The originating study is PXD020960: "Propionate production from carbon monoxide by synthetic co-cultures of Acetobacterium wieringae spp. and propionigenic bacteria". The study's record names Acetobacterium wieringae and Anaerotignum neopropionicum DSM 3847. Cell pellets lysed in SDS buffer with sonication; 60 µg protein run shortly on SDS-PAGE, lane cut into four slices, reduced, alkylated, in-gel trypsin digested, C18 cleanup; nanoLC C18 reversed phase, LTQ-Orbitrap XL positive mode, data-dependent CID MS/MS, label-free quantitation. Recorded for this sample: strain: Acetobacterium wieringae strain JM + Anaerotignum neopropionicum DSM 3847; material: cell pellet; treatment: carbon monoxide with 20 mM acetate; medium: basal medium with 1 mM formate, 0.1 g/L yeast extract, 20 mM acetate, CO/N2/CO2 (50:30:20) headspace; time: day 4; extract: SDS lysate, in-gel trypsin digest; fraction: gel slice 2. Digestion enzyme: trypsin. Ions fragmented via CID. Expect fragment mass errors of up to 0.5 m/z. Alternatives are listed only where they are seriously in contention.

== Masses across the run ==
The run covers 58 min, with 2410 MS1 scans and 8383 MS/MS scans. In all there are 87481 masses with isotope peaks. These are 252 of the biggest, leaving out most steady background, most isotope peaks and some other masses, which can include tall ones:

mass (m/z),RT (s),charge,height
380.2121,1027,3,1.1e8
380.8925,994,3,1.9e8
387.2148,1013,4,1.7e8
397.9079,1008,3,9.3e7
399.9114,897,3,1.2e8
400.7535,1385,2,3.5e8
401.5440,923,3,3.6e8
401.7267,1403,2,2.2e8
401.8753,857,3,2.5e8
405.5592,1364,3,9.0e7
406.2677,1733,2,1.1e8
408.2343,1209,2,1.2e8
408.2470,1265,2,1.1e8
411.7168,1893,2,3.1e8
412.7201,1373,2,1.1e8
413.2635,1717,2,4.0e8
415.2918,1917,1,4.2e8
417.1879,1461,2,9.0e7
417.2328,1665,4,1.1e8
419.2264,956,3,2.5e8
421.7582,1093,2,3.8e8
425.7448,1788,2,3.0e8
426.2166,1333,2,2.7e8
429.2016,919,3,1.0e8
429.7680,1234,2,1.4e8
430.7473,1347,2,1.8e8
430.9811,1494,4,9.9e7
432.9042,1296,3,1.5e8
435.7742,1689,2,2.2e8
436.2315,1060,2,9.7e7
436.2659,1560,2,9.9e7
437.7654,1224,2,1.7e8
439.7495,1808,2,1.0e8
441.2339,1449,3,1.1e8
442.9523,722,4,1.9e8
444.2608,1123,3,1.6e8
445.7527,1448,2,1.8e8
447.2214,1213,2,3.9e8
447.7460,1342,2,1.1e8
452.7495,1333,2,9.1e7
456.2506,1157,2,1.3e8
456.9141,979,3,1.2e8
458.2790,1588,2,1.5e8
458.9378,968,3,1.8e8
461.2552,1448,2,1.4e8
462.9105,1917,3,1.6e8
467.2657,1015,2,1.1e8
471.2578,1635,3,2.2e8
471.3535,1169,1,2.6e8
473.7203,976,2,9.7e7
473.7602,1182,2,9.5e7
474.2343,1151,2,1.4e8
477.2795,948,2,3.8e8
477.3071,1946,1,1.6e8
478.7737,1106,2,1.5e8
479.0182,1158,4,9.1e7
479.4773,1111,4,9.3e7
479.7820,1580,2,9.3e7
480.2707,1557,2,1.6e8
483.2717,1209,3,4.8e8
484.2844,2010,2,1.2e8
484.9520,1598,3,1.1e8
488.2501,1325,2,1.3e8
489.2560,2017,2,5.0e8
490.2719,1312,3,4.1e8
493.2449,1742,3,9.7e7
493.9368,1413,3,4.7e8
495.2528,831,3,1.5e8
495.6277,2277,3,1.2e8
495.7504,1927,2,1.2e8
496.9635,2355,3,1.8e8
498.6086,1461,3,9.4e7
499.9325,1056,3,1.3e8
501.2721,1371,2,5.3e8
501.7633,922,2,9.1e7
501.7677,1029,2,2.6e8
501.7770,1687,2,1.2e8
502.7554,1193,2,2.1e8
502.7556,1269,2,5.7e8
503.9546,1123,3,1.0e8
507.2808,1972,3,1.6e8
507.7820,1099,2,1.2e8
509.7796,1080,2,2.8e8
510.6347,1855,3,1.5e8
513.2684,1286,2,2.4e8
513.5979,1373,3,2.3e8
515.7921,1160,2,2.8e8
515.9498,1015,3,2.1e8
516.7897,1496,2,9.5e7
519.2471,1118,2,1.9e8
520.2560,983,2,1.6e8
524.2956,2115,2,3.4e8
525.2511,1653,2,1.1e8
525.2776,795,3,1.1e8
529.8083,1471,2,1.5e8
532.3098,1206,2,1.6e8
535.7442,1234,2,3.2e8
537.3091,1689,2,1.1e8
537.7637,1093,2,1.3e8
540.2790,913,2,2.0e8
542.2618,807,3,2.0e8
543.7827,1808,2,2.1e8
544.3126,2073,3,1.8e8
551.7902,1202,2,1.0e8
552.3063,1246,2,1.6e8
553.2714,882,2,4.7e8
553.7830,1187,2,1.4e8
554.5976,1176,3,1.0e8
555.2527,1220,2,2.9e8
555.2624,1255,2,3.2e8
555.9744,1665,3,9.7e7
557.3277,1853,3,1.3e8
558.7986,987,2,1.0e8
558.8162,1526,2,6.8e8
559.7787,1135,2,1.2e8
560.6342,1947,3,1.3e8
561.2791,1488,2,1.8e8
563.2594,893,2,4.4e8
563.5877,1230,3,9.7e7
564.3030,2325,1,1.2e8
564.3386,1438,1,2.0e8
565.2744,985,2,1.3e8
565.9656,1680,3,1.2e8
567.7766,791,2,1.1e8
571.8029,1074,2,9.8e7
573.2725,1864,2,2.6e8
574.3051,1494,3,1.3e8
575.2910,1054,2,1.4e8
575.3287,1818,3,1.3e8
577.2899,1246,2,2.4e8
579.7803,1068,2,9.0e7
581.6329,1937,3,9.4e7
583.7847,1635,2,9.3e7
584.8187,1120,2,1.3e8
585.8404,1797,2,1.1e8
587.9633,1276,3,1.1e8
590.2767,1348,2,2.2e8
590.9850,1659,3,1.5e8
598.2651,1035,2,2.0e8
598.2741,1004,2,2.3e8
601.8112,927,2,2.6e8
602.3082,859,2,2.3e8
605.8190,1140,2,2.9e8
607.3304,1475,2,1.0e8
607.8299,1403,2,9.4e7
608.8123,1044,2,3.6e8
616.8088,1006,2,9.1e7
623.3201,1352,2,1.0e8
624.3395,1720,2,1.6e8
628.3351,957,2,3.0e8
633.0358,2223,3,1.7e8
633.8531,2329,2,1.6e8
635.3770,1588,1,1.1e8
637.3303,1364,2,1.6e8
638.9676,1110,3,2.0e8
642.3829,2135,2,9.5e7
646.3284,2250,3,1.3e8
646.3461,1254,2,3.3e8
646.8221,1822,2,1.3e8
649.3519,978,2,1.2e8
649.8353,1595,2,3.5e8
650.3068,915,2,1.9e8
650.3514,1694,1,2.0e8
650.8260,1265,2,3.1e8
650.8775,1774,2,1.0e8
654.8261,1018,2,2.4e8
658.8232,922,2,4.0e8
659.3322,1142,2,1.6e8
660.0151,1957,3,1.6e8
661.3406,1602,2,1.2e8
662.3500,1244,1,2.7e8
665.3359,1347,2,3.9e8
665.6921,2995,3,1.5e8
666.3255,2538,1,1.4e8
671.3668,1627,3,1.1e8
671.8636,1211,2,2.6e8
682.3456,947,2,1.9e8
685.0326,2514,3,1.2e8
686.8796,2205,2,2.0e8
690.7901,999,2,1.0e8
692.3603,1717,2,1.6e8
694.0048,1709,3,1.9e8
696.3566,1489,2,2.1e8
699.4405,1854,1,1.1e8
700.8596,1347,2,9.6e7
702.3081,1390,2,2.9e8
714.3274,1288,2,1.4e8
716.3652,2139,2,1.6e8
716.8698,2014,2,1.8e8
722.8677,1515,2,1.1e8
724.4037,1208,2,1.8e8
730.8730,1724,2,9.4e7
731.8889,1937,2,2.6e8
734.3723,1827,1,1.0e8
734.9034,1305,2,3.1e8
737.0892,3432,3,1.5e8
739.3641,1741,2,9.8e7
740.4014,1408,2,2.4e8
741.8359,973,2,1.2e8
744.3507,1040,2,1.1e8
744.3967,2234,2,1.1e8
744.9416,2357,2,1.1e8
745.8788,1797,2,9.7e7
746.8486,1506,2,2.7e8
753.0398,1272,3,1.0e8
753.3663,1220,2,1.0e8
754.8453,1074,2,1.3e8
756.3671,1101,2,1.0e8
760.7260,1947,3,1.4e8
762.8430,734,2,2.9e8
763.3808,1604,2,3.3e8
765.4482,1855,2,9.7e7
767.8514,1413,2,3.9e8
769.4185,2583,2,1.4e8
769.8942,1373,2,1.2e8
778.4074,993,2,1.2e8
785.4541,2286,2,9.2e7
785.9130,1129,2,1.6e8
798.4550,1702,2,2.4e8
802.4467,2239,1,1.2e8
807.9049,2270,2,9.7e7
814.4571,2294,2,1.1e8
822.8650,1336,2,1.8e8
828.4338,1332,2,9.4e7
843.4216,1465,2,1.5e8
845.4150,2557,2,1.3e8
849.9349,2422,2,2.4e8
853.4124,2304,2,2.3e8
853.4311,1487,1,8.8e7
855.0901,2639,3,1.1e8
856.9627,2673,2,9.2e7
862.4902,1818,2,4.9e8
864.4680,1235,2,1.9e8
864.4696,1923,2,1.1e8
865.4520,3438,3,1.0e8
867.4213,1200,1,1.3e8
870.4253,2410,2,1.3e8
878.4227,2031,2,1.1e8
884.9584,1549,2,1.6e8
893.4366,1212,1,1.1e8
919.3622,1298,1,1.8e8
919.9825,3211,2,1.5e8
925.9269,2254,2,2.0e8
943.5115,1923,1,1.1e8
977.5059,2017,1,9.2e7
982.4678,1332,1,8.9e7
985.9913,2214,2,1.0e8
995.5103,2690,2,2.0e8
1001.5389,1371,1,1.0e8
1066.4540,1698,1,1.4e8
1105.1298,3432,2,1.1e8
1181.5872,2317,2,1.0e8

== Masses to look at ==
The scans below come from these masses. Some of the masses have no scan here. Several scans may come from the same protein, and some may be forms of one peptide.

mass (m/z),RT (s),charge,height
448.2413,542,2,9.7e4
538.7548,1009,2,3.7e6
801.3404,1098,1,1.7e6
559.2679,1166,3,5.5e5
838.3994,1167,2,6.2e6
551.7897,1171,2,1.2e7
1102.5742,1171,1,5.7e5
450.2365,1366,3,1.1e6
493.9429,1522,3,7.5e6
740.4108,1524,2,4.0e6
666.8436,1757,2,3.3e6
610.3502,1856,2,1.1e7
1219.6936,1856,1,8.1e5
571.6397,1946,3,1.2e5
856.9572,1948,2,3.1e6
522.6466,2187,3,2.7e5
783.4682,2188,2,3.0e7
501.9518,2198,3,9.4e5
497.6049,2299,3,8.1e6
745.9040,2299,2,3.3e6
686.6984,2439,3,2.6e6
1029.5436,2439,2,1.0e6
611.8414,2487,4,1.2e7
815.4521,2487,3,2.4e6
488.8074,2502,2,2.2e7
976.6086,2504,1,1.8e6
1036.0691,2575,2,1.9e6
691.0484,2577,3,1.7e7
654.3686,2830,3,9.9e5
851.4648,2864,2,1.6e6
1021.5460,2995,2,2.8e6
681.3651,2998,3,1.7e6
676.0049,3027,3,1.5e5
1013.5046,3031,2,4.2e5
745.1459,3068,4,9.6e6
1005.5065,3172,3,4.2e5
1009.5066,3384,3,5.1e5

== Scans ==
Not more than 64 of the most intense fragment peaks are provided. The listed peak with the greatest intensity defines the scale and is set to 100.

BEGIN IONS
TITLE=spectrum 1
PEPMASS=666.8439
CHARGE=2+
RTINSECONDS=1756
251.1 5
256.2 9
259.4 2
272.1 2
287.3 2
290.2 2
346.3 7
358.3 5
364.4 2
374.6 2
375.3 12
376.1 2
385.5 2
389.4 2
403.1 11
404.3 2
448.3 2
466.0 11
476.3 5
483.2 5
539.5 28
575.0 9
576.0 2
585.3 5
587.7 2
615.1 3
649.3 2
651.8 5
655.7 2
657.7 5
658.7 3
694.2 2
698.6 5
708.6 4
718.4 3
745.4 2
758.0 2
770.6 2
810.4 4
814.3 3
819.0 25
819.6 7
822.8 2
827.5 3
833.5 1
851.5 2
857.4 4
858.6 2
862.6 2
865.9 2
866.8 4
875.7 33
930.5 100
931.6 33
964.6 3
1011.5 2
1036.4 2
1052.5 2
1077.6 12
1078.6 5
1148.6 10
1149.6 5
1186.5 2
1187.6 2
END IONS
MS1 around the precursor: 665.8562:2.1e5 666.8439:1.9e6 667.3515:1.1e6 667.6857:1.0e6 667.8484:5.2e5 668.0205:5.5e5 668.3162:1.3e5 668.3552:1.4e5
Peak identities: y5 (476.3), y7 (718.4), y9 (930.5), y9²⁺ (466.0), y10 (1077.6), y10²⁺ (539.5), y11 (1148.6), y11²⁺ (575.0), b3 (256.2), b4 (403.1), b8 (857.4), b12 (1186.5), a4 (375.3), b4+i (404.3), b8+i (858.6), y9+i (931.6), y10+i (1078.6), y11+i (1149.6)
Match: ALAFPDELSGGQK - 99%
Source protein: Glutamine transport ATP-binding protein GlnQ (glnQ_2, A0A1F2PHU3)

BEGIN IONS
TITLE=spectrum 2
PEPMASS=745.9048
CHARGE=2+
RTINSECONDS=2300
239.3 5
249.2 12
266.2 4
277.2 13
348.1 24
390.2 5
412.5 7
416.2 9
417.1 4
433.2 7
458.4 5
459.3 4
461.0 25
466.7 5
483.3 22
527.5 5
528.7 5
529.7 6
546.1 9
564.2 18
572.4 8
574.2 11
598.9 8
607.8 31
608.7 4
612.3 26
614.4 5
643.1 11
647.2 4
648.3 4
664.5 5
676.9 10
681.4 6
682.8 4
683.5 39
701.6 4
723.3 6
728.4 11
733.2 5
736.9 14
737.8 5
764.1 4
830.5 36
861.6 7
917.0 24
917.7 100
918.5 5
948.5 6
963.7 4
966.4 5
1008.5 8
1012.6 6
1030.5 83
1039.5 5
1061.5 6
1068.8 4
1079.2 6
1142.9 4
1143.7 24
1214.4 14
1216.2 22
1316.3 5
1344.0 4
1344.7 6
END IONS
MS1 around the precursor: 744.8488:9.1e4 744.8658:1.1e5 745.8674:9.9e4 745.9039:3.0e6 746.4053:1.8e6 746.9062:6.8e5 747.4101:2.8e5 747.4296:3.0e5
Peak identities: y4 (483.3), y5 (612.3), y6 (683.5), y7 (830.5), y7²⁺ (416.2), y8 (917.7), y9 (1030.5), y10 (1143.7), y10²⁺ (572.4), y11 (1214.4), y11²⁺ (607.8), b2 (277.2), b3 (348.1), b4 (461.0), b5 (574.2), b9 (1008.5), b12 (1344.7), y9-H2O (1012.6), b8-H2O (861.6), b10-H2O (1061.5), a2 (249.2), a4 (433.2), precursor-H2O²⁺ (736.9), y8+i (918.5)
Match: YLALLSFAEAHQK - 99%
Source protein: Molybdopterin molybdenumtransferase (FXB42_00240, A0A5D0WV39)

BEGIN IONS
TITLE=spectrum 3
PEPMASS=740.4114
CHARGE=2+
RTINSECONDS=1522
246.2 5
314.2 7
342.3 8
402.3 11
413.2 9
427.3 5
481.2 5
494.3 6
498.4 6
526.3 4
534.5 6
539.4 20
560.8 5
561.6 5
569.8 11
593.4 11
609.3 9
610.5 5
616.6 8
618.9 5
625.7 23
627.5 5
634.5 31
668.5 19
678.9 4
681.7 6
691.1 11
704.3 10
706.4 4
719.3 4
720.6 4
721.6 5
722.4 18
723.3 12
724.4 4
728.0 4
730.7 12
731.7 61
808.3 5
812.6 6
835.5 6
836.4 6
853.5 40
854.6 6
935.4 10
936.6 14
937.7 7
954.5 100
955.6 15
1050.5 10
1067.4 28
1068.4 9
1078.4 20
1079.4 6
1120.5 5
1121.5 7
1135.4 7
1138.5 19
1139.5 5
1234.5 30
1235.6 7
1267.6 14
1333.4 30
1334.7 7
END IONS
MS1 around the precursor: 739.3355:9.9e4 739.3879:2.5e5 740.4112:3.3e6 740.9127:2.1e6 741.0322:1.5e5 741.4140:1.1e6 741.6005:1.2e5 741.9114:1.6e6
Peak identities: y2 (246.2), y4 (402.3), y5 (539.4), y6 (668.5), y8 (853.5), y8²⁺ (427.3), y9 (954.5), y10 (1067.4), y10²⁺ (534.5), y11 (1138.5), y11²⁺ (569.8), y12 (1267.6), y12²⁺ (634.5), y13²⁺ (691.1), b3 (342.3), b4 (413.2), b5 (526.3), b8 (812.6), b10 (1078.4), b11 (1135.4), b12 (1234.5), b13 (1333.4), y7-NH3 (722.4), y8-H2O (835.5), y9-H2O (936.6), y11-H2O (1120.5), y11-NH3 (1121.5), b6-H2O (609.3), a3 (314.2), a5 (498.4), y10-NH3 or a10 (1050.5), precursor-H2O²⁺ (731.7), y8+i (854.6), y9-H2O+i (937.7), y9+i (955.6), y10+i (1068.4), b10+i (1079.4), y11+i (1139.5), b12+i (1235.6)
Match: VLEALTNAEHGVVK - 99%
Source protein: Acetate kinase (ackA, A0A136WBA6, Anaerotignum neopropionicum)

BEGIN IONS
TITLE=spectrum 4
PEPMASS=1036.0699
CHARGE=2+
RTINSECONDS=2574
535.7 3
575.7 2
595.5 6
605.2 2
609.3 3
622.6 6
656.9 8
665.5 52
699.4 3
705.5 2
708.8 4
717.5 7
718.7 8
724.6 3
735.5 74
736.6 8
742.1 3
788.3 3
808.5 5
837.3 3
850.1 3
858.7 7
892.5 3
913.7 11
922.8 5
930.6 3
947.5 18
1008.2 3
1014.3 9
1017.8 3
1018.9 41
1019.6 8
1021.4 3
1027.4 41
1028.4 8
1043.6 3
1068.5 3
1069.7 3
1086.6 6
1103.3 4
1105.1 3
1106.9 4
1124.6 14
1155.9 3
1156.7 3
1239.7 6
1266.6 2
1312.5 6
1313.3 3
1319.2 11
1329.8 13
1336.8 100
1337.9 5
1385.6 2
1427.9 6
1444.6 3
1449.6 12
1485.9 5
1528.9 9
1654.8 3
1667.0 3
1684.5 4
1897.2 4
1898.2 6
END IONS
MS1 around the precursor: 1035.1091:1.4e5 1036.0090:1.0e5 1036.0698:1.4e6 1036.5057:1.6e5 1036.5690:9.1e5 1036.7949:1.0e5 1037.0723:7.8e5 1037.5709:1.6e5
Peak identities: y6 (735.5), y8 (947.5), y11 (1329.8), y11²⁺ (665.5), y15²⁺ (858.7), b10 (1124.6), b12 (1336.8), b13 (1449.6), b17 (1897.2), y5-NH3 (605.2), y6-H2O (717.5), y9-NH3 (1086.6), y12-NH3 (1427.9), y13-NH3 (1528.9), y16-H2O²⁺ (913.7), b6-H2O (609.3), b8-H2O (837.3), b15-NH3 (1667.0), precursor-H2O²⁺ (1027.4), y6+i (736.6), b12+i (1337.9)
Match: NIQGITDLIRPDISFVNR - 99%
Source protein: Molybdopterin molybdenumtransferase (FXB42_00240, A0A5D0WV39)

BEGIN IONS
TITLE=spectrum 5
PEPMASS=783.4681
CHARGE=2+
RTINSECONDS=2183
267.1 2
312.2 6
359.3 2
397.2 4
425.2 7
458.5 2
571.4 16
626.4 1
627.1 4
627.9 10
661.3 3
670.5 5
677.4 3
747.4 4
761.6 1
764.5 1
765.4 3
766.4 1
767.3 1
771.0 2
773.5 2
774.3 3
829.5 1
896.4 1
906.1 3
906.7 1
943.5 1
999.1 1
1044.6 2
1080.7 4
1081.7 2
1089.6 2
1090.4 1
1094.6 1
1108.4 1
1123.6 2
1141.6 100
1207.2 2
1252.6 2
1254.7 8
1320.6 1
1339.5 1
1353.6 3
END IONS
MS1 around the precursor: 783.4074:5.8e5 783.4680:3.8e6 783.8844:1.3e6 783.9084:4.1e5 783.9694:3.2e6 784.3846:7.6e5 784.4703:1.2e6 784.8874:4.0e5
Peak identities: y3 (359.3), y5 (571.4), y10 (1141.6), y11 (1254.7), y11²⁺ (627.9), y12 (1353.6), y12²⁺ (677.4), b3 (312.2), b4 (425.2), a4 (397.2), a10 (1080.7), precursor-H2O²⁺ (774.3)
Match: VLVIPTNEELVIAR - 99%
Source protein: Acetate kinase (ackA, A0A136WBA6, Anaerotignum neopropionicum)

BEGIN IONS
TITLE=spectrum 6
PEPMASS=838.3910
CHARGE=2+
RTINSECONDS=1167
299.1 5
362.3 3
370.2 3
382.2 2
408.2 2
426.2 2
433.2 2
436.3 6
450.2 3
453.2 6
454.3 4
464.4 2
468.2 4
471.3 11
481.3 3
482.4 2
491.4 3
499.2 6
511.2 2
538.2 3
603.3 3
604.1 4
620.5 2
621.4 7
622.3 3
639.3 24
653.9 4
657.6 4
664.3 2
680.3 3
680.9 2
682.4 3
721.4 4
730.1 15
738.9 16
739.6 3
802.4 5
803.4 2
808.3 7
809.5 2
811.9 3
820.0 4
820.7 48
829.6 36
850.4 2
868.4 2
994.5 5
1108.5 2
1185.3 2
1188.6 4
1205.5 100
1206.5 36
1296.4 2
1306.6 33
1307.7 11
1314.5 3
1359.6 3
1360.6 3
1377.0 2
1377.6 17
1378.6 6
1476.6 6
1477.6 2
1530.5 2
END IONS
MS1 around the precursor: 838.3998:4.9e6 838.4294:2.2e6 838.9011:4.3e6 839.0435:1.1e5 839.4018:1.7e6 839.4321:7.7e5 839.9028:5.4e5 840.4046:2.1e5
Peak identities: y3 (362.3), y6 (721.4), y7 (808.3), y8 (994.5), y9 (1108.5), y10 (1205.5), y11 (1306.6), y11²⁺ (653.9), y12 (1377.6), y13 (1476.6), y13²⁺ (738.9), b3 (299.1), b4 (370.2), b5 (471.3), b7 (682.4), b8 (868.4), b12 (1314.5), y12-H2O (1359.6), y13-H2O²⁺ (730.1), b5-H2O (453.2), b7-H2O (664.3), b8-H2O (850.4), precursor-H2O²⁺ (829.6), y7+i (809.5), y10+i (1206.5), y11+i (1307.7), y12+i (1378.6), y13+i (1477.6)
Match: AQVATPNWSTEESQK - 90%
Source protein: Multiple sugar-binding periplasmic receptor ChvE (chvE, A0A136WEP9, Anaerotignum neopropionicum)

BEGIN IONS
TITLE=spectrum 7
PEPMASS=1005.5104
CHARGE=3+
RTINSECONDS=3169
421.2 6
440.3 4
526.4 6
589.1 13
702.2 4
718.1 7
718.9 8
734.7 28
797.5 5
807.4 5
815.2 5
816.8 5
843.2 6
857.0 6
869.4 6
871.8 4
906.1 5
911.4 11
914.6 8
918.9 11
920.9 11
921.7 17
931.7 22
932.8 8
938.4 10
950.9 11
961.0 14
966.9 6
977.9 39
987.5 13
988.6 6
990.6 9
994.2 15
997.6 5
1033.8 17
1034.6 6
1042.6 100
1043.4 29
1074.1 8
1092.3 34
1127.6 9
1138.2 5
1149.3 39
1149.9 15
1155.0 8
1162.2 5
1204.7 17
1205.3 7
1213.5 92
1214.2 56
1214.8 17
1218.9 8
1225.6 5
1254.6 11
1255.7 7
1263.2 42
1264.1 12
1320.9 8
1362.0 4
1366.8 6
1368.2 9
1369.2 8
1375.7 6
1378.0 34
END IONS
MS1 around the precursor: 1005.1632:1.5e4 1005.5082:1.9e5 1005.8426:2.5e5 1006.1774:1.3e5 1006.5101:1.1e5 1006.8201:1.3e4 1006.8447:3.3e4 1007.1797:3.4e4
Peak identities: no ion series assigned
Match: none found

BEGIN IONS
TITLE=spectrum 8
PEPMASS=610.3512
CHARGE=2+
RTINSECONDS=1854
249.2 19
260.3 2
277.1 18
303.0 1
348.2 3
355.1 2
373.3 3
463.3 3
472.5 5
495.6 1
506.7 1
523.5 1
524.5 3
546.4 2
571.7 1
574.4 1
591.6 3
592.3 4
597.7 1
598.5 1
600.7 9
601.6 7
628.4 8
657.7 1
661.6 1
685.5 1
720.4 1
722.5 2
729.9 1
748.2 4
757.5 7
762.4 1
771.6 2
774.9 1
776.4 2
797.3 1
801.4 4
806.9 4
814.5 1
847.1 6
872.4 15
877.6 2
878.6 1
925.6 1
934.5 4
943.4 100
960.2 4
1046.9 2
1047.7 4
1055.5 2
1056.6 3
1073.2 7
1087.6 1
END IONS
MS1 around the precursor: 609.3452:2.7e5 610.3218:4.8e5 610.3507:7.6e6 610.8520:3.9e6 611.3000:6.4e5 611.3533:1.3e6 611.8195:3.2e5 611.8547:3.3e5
Peak identities: y3 (373.3), y6 (628.4), y7 (757.5), y8 (872.4), y9 (943.4), y10 (1056.6), b2 (277.1), b3 (348.2), b5 (592.3), b7 (748.2), b10-H2O (1055.5), a2 (249.2)
Match: YLADEGVVLIK - 99%
Source protein: Molybdopterin molybdenumtransferase (FXB42_00240, A0A5D0WV39)

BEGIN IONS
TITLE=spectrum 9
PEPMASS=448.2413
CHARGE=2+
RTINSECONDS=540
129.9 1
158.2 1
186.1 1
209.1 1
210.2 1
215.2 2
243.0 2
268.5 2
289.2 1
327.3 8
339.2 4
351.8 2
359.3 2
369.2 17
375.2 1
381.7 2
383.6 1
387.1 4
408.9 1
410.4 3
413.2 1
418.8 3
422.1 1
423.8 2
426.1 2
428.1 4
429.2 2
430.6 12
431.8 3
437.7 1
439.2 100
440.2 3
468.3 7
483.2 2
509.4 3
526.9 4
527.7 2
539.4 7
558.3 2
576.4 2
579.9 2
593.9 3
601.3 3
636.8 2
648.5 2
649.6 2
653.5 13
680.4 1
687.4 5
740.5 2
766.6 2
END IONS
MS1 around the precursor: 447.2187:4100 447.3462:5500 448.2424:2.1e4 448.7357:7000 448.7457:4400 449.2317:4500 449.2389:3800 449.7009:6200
Peak identities: y3 (369.2), y4 (468.3), y5 (539.4), y6 (653.5), y6²⁺ (327.3), b4 (428.1), b3-H2O (339.2), b4-H2O (410.4), b5-H2O (509.4), precursor-H2O²⁺ (439.2), b4+i (429.2)
Match: EINAVGHR - 99%
Source protein: Acetate kinase (ackA, A0A136WBA6, Anaerotignum neopropionicum)

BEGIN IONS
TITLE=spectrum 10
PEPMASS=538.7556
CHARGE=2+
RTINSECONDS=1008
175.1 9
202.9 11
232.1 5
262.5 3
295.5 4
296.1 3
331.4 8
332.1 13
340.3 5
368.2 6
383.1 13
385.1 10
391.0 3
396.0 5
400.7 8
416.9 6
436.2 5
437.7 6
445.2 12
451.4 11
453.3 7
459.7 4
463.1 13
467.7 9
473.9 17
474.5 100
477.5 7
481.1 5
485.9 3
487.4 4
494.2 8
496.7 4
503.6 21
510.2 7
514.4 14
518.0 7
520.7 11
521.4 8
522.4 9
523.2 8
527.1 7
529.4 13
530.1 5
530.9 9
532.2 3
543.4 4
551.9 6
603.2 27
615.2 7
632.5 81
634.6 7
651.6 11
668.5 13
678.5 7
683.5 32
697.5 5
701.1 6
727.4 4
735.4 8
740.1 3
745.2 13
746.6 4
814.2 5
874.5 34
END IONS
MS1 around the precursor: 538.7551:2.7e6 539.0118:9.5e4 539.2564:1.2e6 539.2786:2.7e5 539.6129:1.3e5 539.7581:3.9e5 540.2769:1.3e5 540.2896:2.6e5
Peak identities: y4 (474.5), y6 (632.5), y7 (745.2), y8 (874.5), y9²⁺ (503.6), b2 (202.9), b3 (332.1), b4 (445.2), b5 (532.2), b6 (603.2), y6-NH3 (615.2), y7-H2O (727.4), y1 or a2 (175.1)
Match: AMEISAPDSR - 99%
Source protein: Acetate kinase (ackA, A0A136WBA6, Anaerotignum neopropionicum)

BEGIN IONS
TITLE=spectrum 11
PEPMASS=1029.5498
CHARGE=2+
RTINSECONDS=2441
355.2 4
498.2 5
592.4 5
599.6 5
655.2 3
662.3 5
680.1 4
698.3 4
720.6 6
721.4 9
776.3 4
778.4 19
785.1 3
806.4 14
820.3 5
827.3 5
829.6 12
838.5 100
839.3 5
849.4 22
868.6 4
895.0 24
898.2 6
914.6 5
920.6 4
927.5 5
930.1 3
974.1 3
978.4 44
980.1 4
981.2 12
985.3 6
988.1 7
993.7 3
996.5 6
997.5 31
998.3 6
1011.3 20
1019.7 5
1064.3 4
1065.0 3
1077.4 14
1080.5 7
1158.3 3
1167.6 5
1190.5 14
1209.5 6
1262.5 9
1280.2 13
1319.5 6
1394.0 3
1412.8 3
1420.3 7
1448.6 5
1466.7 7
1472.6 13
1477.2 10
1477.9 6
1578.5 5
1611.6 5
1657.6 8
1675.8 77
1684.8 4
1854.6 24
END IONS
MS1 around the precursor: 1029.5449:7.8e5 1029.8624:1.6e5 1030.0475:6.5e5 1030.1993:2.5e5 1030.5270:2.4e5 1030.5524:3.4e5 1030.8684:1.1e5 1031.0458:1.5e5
Peak identities: y6 (592.4), y8 (778.4), y9 (849.4), y10 (978.4), y11 (1077.4), y12 (1190.5), y16 (1578.5), y17 (1675.8), y17²⁺ (838.5), y18²⁺ (895.0), y20²⁺ (980.1), b10 (981.2), b11 (1080.5), b12 (1209.5), b15 (1466.7), b17 (1684.8), b19 (1854.6), y17-H2O (1657.6), y17-H2O²⁺ (829.6), b13-H2O (1262.5), b15-H2O (1448.6), a4 (355.2), b8-H2O or y7 (721.4)
Match: VGIIPTGTELVEAGEAM(+15.99)AVGK - 99%
Source protein: Molybdopterin molybdenumtransferase (FXB42_00240, A0A5D0WV39)

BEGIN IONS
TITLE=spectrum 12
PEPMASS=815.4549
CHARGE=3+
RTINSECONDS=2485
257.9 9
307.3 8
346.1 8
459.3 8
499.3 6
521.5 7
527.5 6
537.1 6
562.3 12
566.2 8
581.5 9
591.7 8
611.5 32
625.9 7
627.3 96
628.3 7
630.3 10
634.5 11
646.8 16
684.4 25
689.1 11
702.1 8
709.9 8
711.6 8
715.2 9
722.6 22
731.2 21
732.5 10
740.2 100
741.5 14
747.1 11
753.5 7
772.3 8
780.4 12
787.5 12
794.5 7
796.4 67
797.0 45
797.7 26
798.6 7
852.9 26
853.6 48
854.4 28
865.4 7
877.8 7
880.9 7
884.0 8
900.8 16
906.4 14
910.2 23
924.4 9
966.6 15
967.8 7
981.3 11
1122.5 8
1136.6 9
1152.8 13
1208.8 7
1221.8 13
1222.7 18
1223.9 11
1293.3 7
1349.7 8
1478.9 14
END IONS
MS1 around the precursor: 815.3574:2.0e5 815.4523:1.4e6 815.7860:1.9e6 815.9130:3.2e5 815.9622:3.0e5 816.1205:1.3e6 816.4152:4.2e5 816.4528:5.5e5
Peak identities: y3 (459.3), y5 (627.3), y7 (853.6), y8 (966.6), y10 (1152.8), y11 (1223.9), y19³⁺ (702.1), b10 (1122.5), b10²⁺ (562.3), b11 (1221.8), b11²⁺ (611.5), b12²⁺ (646.8), b13 (1349.7), b14 (1478.9), b14²⁺ (740.2), b15²⁺ (796.4), b16²⁺ (852.9), y6-H2O (722.6), b14-H2O²⁺ (731.2), b15-H2O²⁺ (787.5), b17-H2O²⁺ (900.8), y5+i (628.3)
Match: QNVRPIGEDIVAGELIIPAFHR - 90%
Source protein: Molybdopterin molybdenumtransferase (FXB42_00240, A0A5D0WV39)

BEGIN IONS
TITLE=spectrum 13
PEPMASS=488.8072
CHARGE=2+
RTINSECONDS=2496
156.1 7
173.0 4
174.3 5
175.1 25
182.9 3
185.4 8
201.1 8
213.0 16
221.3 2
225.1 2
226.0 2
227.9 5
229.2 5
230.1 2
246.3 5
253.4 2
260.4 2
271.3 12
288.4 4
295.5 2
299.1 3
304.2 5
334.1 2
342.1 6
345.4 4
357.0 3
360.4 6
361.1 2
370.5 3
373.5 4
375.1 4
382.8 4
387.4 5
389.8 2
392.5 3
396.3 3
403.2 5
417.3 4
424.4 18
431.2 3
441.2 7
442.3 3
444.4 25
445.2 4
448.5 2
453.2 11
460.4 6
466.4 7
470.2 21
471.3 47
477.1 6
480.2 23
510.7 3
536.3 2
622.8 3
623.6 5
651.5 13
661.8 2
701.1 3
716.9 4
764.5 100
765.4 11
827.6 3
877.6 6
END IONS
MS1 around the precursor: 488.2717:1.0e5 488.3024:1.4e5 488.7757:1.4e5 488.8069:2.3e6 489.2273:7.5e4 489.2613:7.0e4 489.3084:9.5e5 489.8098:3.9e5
Peak identities: y4 (536.3), y5 (651.5), y6 (764.5), y7 (877.6), b2 (213.0), b4 (441.2), y6+i (765.4)
Match: VLLDYLLK - 95%
Source protein: Molybdopterin molybdenumtransferase (FXB42_00240, A0A5D0WV39)

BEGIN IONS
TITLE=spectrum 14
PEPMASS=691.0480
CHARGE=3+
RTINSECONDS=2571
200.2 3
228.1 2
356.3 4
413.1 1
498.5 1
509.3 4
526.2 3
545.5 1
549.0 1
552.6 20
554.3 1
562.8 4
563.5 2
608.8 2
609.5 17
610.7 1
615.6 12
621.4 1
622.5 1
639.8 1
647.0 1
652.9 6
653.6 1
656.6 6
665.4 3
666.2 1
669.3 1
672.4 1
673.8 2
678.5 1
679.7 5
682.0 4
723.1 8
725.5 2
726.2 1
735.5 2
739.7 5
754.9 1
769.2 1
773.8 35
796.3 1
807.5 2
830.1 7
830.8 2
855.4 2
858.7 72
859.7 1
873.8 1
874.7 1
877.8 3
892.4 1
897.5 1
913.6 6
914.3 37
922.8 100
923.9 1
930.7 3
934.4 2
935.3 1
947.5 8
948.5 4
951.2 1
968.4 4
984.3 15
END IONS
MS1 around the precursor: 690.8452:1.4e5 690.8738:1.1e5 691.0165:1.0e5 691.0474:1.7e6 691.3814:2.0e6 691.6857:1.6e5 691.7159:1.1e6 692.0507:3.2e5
The same neutral mass as scan 4, in a different charge state and at about the same time. Recurring here: that scan's y8, y11²⁺ and y15²⁺.
Peak identities: y8 (947.5), y9²⁺ (552.6), y11²⁺ (665.4), y12²⁺ (723.1), y13²⁺ (773.8), y14²⁺ (830.1), y15²⁺ (858.7), y16²⁺ (922.8), y16³⁺ (615.6), b2 (228.1), b3 (356.3), b5 (526.2), b9 (968.4), b10²⁺ (562.8), y16-H2O²⁺ (913.6), b5-NH3 (509.3), a2 (200.2), y8+i (948.5)
Match: NIQGITDLIRPDISFVNR - 99%
Source protein: Molybdopterin molybdenumtransferase (FXB42_00240, A0A5D0WV39)

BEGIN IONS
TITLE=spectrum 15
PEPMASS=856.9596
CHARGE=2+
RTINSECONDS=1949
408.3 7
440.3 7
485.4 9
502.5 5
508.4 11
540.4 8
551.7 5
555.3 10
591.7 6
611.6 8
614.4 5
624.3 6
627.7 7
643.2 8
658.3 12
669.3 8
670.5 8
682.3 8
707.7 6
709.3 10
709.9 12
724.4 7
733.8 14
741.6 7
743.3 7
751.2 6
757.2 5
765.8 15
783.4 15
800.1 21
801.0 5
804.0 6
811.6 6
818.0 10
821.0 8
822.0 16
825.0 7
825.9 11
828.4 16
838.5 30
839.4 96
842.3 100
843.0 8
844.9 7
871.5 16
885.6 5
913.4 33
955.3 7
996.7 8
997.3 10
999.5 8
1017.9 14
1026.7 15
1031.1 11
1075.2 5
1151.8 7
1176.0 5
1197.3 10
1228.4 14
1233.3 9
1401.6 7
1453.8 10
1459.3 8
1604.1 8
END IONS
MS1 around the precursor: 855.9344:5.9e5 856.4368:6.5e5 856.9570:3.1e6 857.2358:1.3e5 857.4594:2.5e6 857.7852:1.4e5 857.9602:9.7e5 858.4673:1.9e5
Peak identities: y7 (842.3), y8 (913.4), y9 (1026.7), y11 (1228.4), b5 (485.4), b9 (871.5), b14 (1453.8), b6-NH3 (555.3), b7-H2O (669.3), b8-NH3 (783.4), y15²⁺ or b8 (800.1)
Match: NVTGISDLAPIDEQIK - 90%
Source protein: ABC transporter substrate binding protein (CLNEO_05840, A0A136WIT1, Anaerotignum neopropionicum)

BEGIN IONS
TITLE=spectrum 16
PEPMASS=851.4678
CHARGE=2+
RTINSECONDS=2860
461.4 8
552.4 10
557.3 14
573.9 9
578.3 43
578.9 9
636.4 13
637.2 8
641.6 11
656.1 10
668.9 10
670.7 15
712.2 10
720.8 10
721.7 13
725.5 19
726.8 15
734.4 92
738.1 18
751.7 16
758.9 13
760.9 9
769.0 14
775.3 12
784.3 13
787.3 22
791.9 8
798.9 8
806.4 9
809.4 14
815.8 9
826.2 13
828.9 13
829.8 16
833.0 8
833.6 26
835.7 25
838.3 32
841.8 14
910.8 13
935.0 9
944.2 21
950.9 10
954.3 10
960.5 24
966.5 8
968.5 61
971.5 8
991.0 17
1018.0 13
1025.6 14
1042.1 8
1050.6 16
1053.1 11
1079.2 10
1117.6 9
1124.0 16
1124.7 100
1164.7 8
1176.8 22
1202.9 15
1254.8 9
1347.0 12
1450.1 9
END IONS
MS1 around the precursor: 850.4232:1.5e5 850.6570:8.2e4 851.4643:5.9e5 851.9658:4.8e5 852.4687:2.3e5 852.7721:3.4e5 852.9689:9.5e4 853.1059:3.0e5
Relative to scan 14, the neutral mass is about 369.20 Da lighter. Shared peaks include that scan's b9. Shifted by that mass, divided by the ion's charge: scan 14's y8 to 578.3 (y5 here), y16²⁺ to 738.1 (y13²⁺ here).
Peak identities: y5 (578.3), y6 (734.4), y8 (960.5), y10 (1176.8), y13²⁺ (738.1), b9 (968.5), b10 (1124.7), b7-NH3 or b13²⁺ (725.5)
Match: NIQGITDLIRPDISF - 99%
Source protein: Molybdopterin molybdenumtransferase (FXB42_00240, A0A5D0WV39)

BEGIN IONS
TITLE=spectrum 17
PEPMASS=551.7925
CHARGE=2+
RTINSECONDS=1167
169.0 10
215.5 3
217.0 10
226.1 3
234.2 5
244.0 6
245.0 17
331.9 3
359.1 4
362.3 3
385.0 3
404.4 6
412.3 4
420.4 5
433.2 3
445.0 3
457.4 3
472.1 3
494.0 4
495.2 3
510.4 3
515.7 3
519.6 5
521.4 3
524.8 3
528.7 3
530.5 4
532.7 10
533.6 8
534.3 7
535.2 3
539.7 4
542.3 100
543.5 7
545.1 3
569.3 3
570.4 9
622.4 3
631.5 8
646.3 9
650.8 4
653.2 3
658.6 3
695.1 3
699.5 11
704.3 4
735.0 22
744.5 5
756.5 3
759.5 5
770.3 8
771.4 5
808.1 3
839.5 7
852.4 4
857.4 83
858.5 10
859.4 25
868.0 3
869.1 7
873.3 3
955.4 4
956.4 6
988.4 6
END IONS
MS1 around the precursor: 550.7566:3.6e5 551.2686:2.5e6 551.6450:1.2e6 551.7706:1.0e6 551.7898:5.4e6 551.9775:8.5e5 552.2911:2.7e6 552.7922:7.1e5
Peak identities: y2 (234.2), y4 (404.4), y6 (631.5), y7 (744.5), y8 (859.4), y9 (988.4), b2 (244.0), b3 (359.1), b4 (472.1), b6 (699.5), b7 (770.3), b9 (956.4), y2-NH3 (217.0), b2-H2O (226.1), b5-NH3 (569.3), b8-NH3 (852.4), precursor-H2O²⁺ (542.3), b7+i (771.4)
Match: NEDLNLAVSK - 99%
Source protein: Molybdopterin molybdenumtransferase (FXB42_00240, A0A5D0WV39)

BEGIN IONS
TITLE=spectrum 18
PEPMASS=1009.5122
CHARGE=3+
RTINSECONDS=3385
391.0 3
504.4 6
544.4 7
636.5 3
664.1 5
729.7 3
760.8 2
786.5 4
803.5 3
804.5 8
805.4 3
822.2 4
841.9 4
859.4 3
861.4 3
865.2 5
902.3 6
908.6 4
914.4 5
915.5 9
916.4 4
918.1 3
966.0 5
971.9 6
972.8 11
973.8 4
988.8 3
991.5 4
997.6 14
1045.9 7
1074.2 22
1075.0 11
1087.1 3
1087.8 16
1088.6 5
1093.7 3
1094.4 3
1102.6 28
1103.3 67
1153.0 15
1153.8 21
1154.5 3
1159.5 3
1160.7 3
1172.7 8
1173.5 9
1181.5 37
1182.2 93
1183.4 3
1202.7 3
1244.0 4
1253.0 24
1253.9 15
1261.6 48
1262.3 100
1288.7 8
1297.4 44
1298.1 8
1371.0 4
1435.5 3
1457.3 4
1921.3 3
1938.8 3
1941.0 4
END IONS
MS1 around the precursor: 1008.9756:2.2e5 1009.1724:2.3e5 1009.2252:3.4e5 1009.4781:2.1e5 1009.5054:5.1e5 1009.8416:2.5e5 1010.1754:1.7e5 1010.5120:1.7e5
Peak identities: y7 (803.5), y8 (902.3), y10²⁺ (544.4), y11 (1202.7), y18²⁺ (915.5), y19²⁺ (971.9), y21²⁺ (1074.2), y22²⁺ (1102.6), y23²⁺ (1153.0), y24²⁺ (1181.5), y25²⁺ (1261.6), b6 (664.1), b8 (822.2), b20 (1938.8), b27²⁺ (1298.1), y22-H2O²⁺ (1093.7), y24-H2O²⁺ (1172.7), b23-H2O²⁺ (1103.3), y25-NH3²⁺ or y25-H2O²⁺ (1253.0)
Match: IGDFAC(+57.02)GTGGFLTSALAALDGQVGNSLEKR as its M+1 isotope - 99%
Source protein: site-specific DNA-methyltransferase (adenine-specific) (FXB42_14820, A0A5D0WI46)

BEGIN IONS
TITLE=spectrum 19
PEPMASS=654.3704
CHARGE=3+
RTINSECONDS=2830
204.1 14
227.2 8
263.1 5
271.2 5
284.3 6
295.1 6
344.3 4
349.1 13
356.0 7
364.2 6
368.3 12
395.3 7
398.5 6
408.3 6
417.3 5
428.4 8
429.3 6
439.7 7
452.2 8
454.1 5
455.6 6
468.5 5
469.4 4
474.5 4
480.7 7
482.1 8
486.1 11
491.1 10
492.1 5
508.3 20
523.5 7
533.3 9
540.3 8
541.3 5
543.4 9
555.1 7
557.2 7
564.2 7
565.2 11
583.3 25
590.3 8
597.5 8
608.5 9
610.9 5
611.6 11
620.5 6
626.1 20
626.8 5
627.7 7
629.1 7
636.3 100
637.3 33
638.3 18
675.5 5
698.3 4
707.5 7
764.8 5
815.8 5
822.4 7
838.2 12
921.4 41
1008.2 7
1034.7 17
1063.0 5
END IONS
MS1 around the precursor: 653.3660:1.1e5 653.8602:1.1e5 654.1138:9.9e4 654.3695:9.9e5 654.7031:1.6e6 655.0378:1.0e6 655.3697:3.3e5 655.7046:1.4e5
Peak identities: no ion series assigned
Match: not identified

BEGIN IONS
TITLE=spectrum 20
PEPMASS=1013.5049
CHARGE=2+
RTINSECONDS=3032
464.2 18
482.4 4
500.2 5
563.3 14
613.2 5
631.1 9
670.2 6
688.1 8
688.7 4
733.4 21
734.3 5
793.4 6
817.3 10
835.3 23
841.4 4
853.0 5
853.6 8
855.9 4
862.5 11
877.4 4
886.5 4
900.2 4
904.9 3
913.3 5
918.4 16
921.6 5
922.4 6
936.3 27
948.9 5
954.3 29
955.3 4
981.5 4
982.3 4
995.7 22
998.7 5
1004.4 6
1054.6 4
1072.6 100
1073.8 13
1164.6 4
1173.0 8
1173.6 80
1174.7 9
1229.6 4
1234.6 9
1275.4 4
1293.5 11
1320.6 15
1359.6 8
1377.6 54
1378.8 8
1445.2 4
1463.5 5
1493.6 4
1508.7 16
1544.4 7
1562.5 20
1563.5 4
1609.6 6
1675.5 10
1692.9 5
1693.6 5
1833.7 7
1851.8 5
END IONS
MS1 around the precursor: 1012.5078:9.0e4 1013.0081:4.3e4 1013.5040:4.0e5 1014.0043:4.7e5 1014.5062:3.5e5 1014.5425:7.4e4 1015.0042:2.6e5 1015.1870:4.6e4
Peak identities: y4 (464.2), y5 (563.3), y7 (733.4), y8 (862.5), y10 (1072.6), y11 (1173.6), y12 (1320.6), y13 (1377.6), y14 (1508.7), y16²⁺ (855.9), b9 (954.3), b11 (1164.6), b12 (1293.5), b18 (1851.8), y10-H2O (1054.6), y13-H2O (1359.6), y16-H2O (1692.9), b5-H2O (500.2), b6-H2O (631.1), b8-H2O (835.3), b9-H2O (936.3), precursor-H2O²⁺ (1004.4), y7+i (734.3), b9+i (955.3), y10+i (1073.8), y11+i (1174.7), y13+i (1378.8)
Match: SIDTTMGFTPLEGLVMGTR - 99%
Source protein: Acetate kinase (ackA, A0A136WBA6, Anaerotignum neopropionicum)

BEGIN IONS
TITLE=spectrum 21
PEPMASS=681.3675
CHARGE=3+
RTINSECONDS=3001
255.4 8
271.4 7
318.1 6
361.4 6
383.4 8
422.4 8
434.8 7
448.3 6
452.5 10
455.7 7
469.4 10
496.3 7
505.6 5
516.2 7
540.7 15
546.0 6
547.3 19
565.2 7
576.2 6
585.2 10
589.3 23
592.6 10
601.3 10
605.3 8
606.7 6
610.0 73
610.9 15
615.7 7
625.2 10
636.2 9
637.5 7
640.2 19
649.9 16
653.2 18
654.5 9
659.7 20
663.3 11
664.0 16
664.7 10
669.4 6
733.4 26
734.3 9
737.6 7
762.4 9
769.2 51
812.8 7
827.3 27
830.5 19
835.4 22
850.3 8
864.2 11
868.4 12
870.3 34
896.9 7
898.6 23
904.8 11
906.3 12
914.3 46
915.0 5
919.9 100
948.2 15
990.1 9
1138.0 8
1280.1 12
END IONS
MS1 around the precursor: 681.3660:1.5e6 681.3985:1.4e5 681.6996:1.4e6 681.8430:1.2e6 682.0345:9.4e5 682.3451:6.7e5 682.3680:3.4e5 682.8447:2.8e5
Relative to scan 11, this peptide measures about 16.00 Da lighter. Shifted by that mass, divided by the ion's charge: that scan's y6 to 576.2, y8 to 762.4, y17²⁺ to 830.5.
Peak identities: y6 (576.2), y8 (762.4), y17²⁺ (830.5), b4 (383.4), b9 (868.4), b11²⁺ (540.7), b12²⁺ (605.3), b14²⁺ (669.4), b16²⁺ (769.2), b17²⁺ (835.4), b18²⁺ (870.3), b19²⁺ (919.9), b9-H2O (850.3)
Match: VGIIPTGTELVEAGEAMAVGK - 90%
Source protein: Molybdopterin molybdenumtransferase (FXB42_00240, A0A5D0WV39)

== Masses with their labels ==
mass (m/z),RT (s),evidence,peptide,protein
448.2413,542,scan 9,EINAVGHR,ackA
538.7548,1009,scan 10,AMEISAPDSR,ackA
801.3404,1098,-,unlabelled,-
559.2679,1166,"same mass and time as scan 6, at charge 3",AQVATPNWSTEESQK,chvE
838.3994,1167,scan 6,AQVATPNWSTEESQK,chvE
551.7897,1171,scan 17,NEDLNLAVSK,Molybdopterin molybdenumtransferase (A0A5D0WV39)
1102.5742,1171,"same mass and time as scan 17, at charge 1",NEDLNLAVSK,Molybdopterin molybdenumtransferase (A0A5D0WV39)
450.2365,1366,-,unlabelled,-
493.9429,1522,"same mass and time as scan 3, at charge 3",VLEALTNAEHGVVK,ackA
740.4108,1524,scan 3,VLEALTNAEHGVVK,ackA
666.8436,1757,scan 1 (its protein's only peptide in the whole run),ALAFPDELSGGQK,Glutamine transport ATP-binding protein GlnQ (A0A1F2PHU3) (rests on one peptide)
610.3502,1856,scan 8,YLADEGVVLIK,Molybdopterin molybdenumtransferase (A0A5D0WV39)
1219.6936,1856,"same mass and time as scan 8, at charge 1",YLADEGVVLIK,Molybdopterin molybdenumtransferase (A0A5D0WV39)
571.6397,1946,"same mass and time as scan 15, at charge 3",NVTGISDLAPIDEQIK,ABC transporter substrate binding protein (A0A136WIT1)
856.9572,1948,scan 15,NVTGISDLAPIDEQIK,ABC transporter substrate binding protein (A0A136WIT1)
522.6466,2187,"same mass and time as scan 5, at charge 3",VLVIPTNEELVIAR,ackA
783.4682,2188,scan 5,VLVIPTNEELVIAR,ackA
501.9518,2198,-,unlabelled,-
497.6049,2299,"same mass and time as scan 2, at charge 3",YLALLSFAEAHQK,Molybdopterin molybdenumtransferase (A0A5D0WV39)
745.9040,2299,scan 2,YLALLSFAEAHQK,Molybdopterin molybdenumtransferase (A0A5D0WV39)
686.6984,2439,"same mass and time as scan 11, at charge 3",VGIIPTGTELVEAGEAM(+15.99)AVGK,Molybdopterin molybdenumtransferase (A0A5D0WV39)
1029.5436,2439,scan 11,VGIIPTGTELVEAGEAM(+15.99)AVGK,Molybdopterin molybdenumtransferase (A0A5D0WV39)
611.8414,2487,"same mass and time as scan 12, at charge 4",QNVRPIGEDIVAGELIIPAFHR,Molybdopterin molybdenumtransferase (A0A5D0WV39)
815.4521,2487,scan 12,QNVRPIGEDIVAGELIIPAFHR,Molybdopterin molybdenumtransferase (A0A5D0WV39)
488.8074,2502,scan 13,VLLDYLLK,Molybdopterin molybdenumtransferase (A0A5D0WV39)
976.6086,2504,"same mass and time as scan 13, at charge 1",VLLDYLLK,Molybdopterin molybdenumtransferase (A0A5D0WV39)
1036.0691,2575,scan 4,NIQGITDLIRPDISFVNR,Molybdopterin molybdenumtransferase (A0A5D0WV39)
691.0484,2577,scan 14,NIQGITDLIRPDISFVNR,Molybdopterin molybdenumtransferase (A0A5D0WV39)
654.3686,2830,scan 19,unlabelled,-
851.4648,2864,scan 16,NIQGITDLIRPDISF,Molybdopterin molybdenumtransferase (A0A5D0WV39)
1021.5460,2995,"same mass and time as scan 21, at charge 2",VGIIPTGTELVEAGEAMAVGK,Molybdopterin molybdenumtransferase (A0A5D0WV39)
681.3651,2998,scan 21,VGIIPTGTELVEAGEAMAVGK,Molybdopterin molybdenumtransferase (A0A5D0WV39)
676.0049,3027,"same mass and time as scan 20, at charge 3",SIDTTMGFTPLEGLVMGTR,ackA
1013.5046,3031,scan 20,SIDTTMGFTPLEGLVMGTR,ackA
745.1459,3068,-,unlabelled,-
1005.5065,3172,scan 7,unlabelled,-
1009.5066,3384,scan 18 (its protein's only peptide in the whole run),IGDFAC(+57.02)GTGGFLTSALAALDGQVGNSLEKR as its M+1 isotope,site-specific DNA-methyltransferase (adenine-specific) (A0A5D0WI46) (rests on one peptide)

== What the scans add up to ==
- Scans 2, 4, 8, 11, 12, 13, 14, 16, 17 and 21: 8 peptides of Molybdopterin molybdenumtransferase (FXB42_00240, A0A5D0WV39). These scans cover residues 18-40, 139-160, 185-205, 484-494, 511-528 and 536-543 of its 646 residues.
- Scans 3, 5, 9, 10 and 20: 5 peptides of Acetate kinase (ackA, A0A136WBA6, Anaerotignum neopropionicum). These scans cover residues 67-80, 84-91, 223-241, 365-374 and 377-390 of its 398 residues.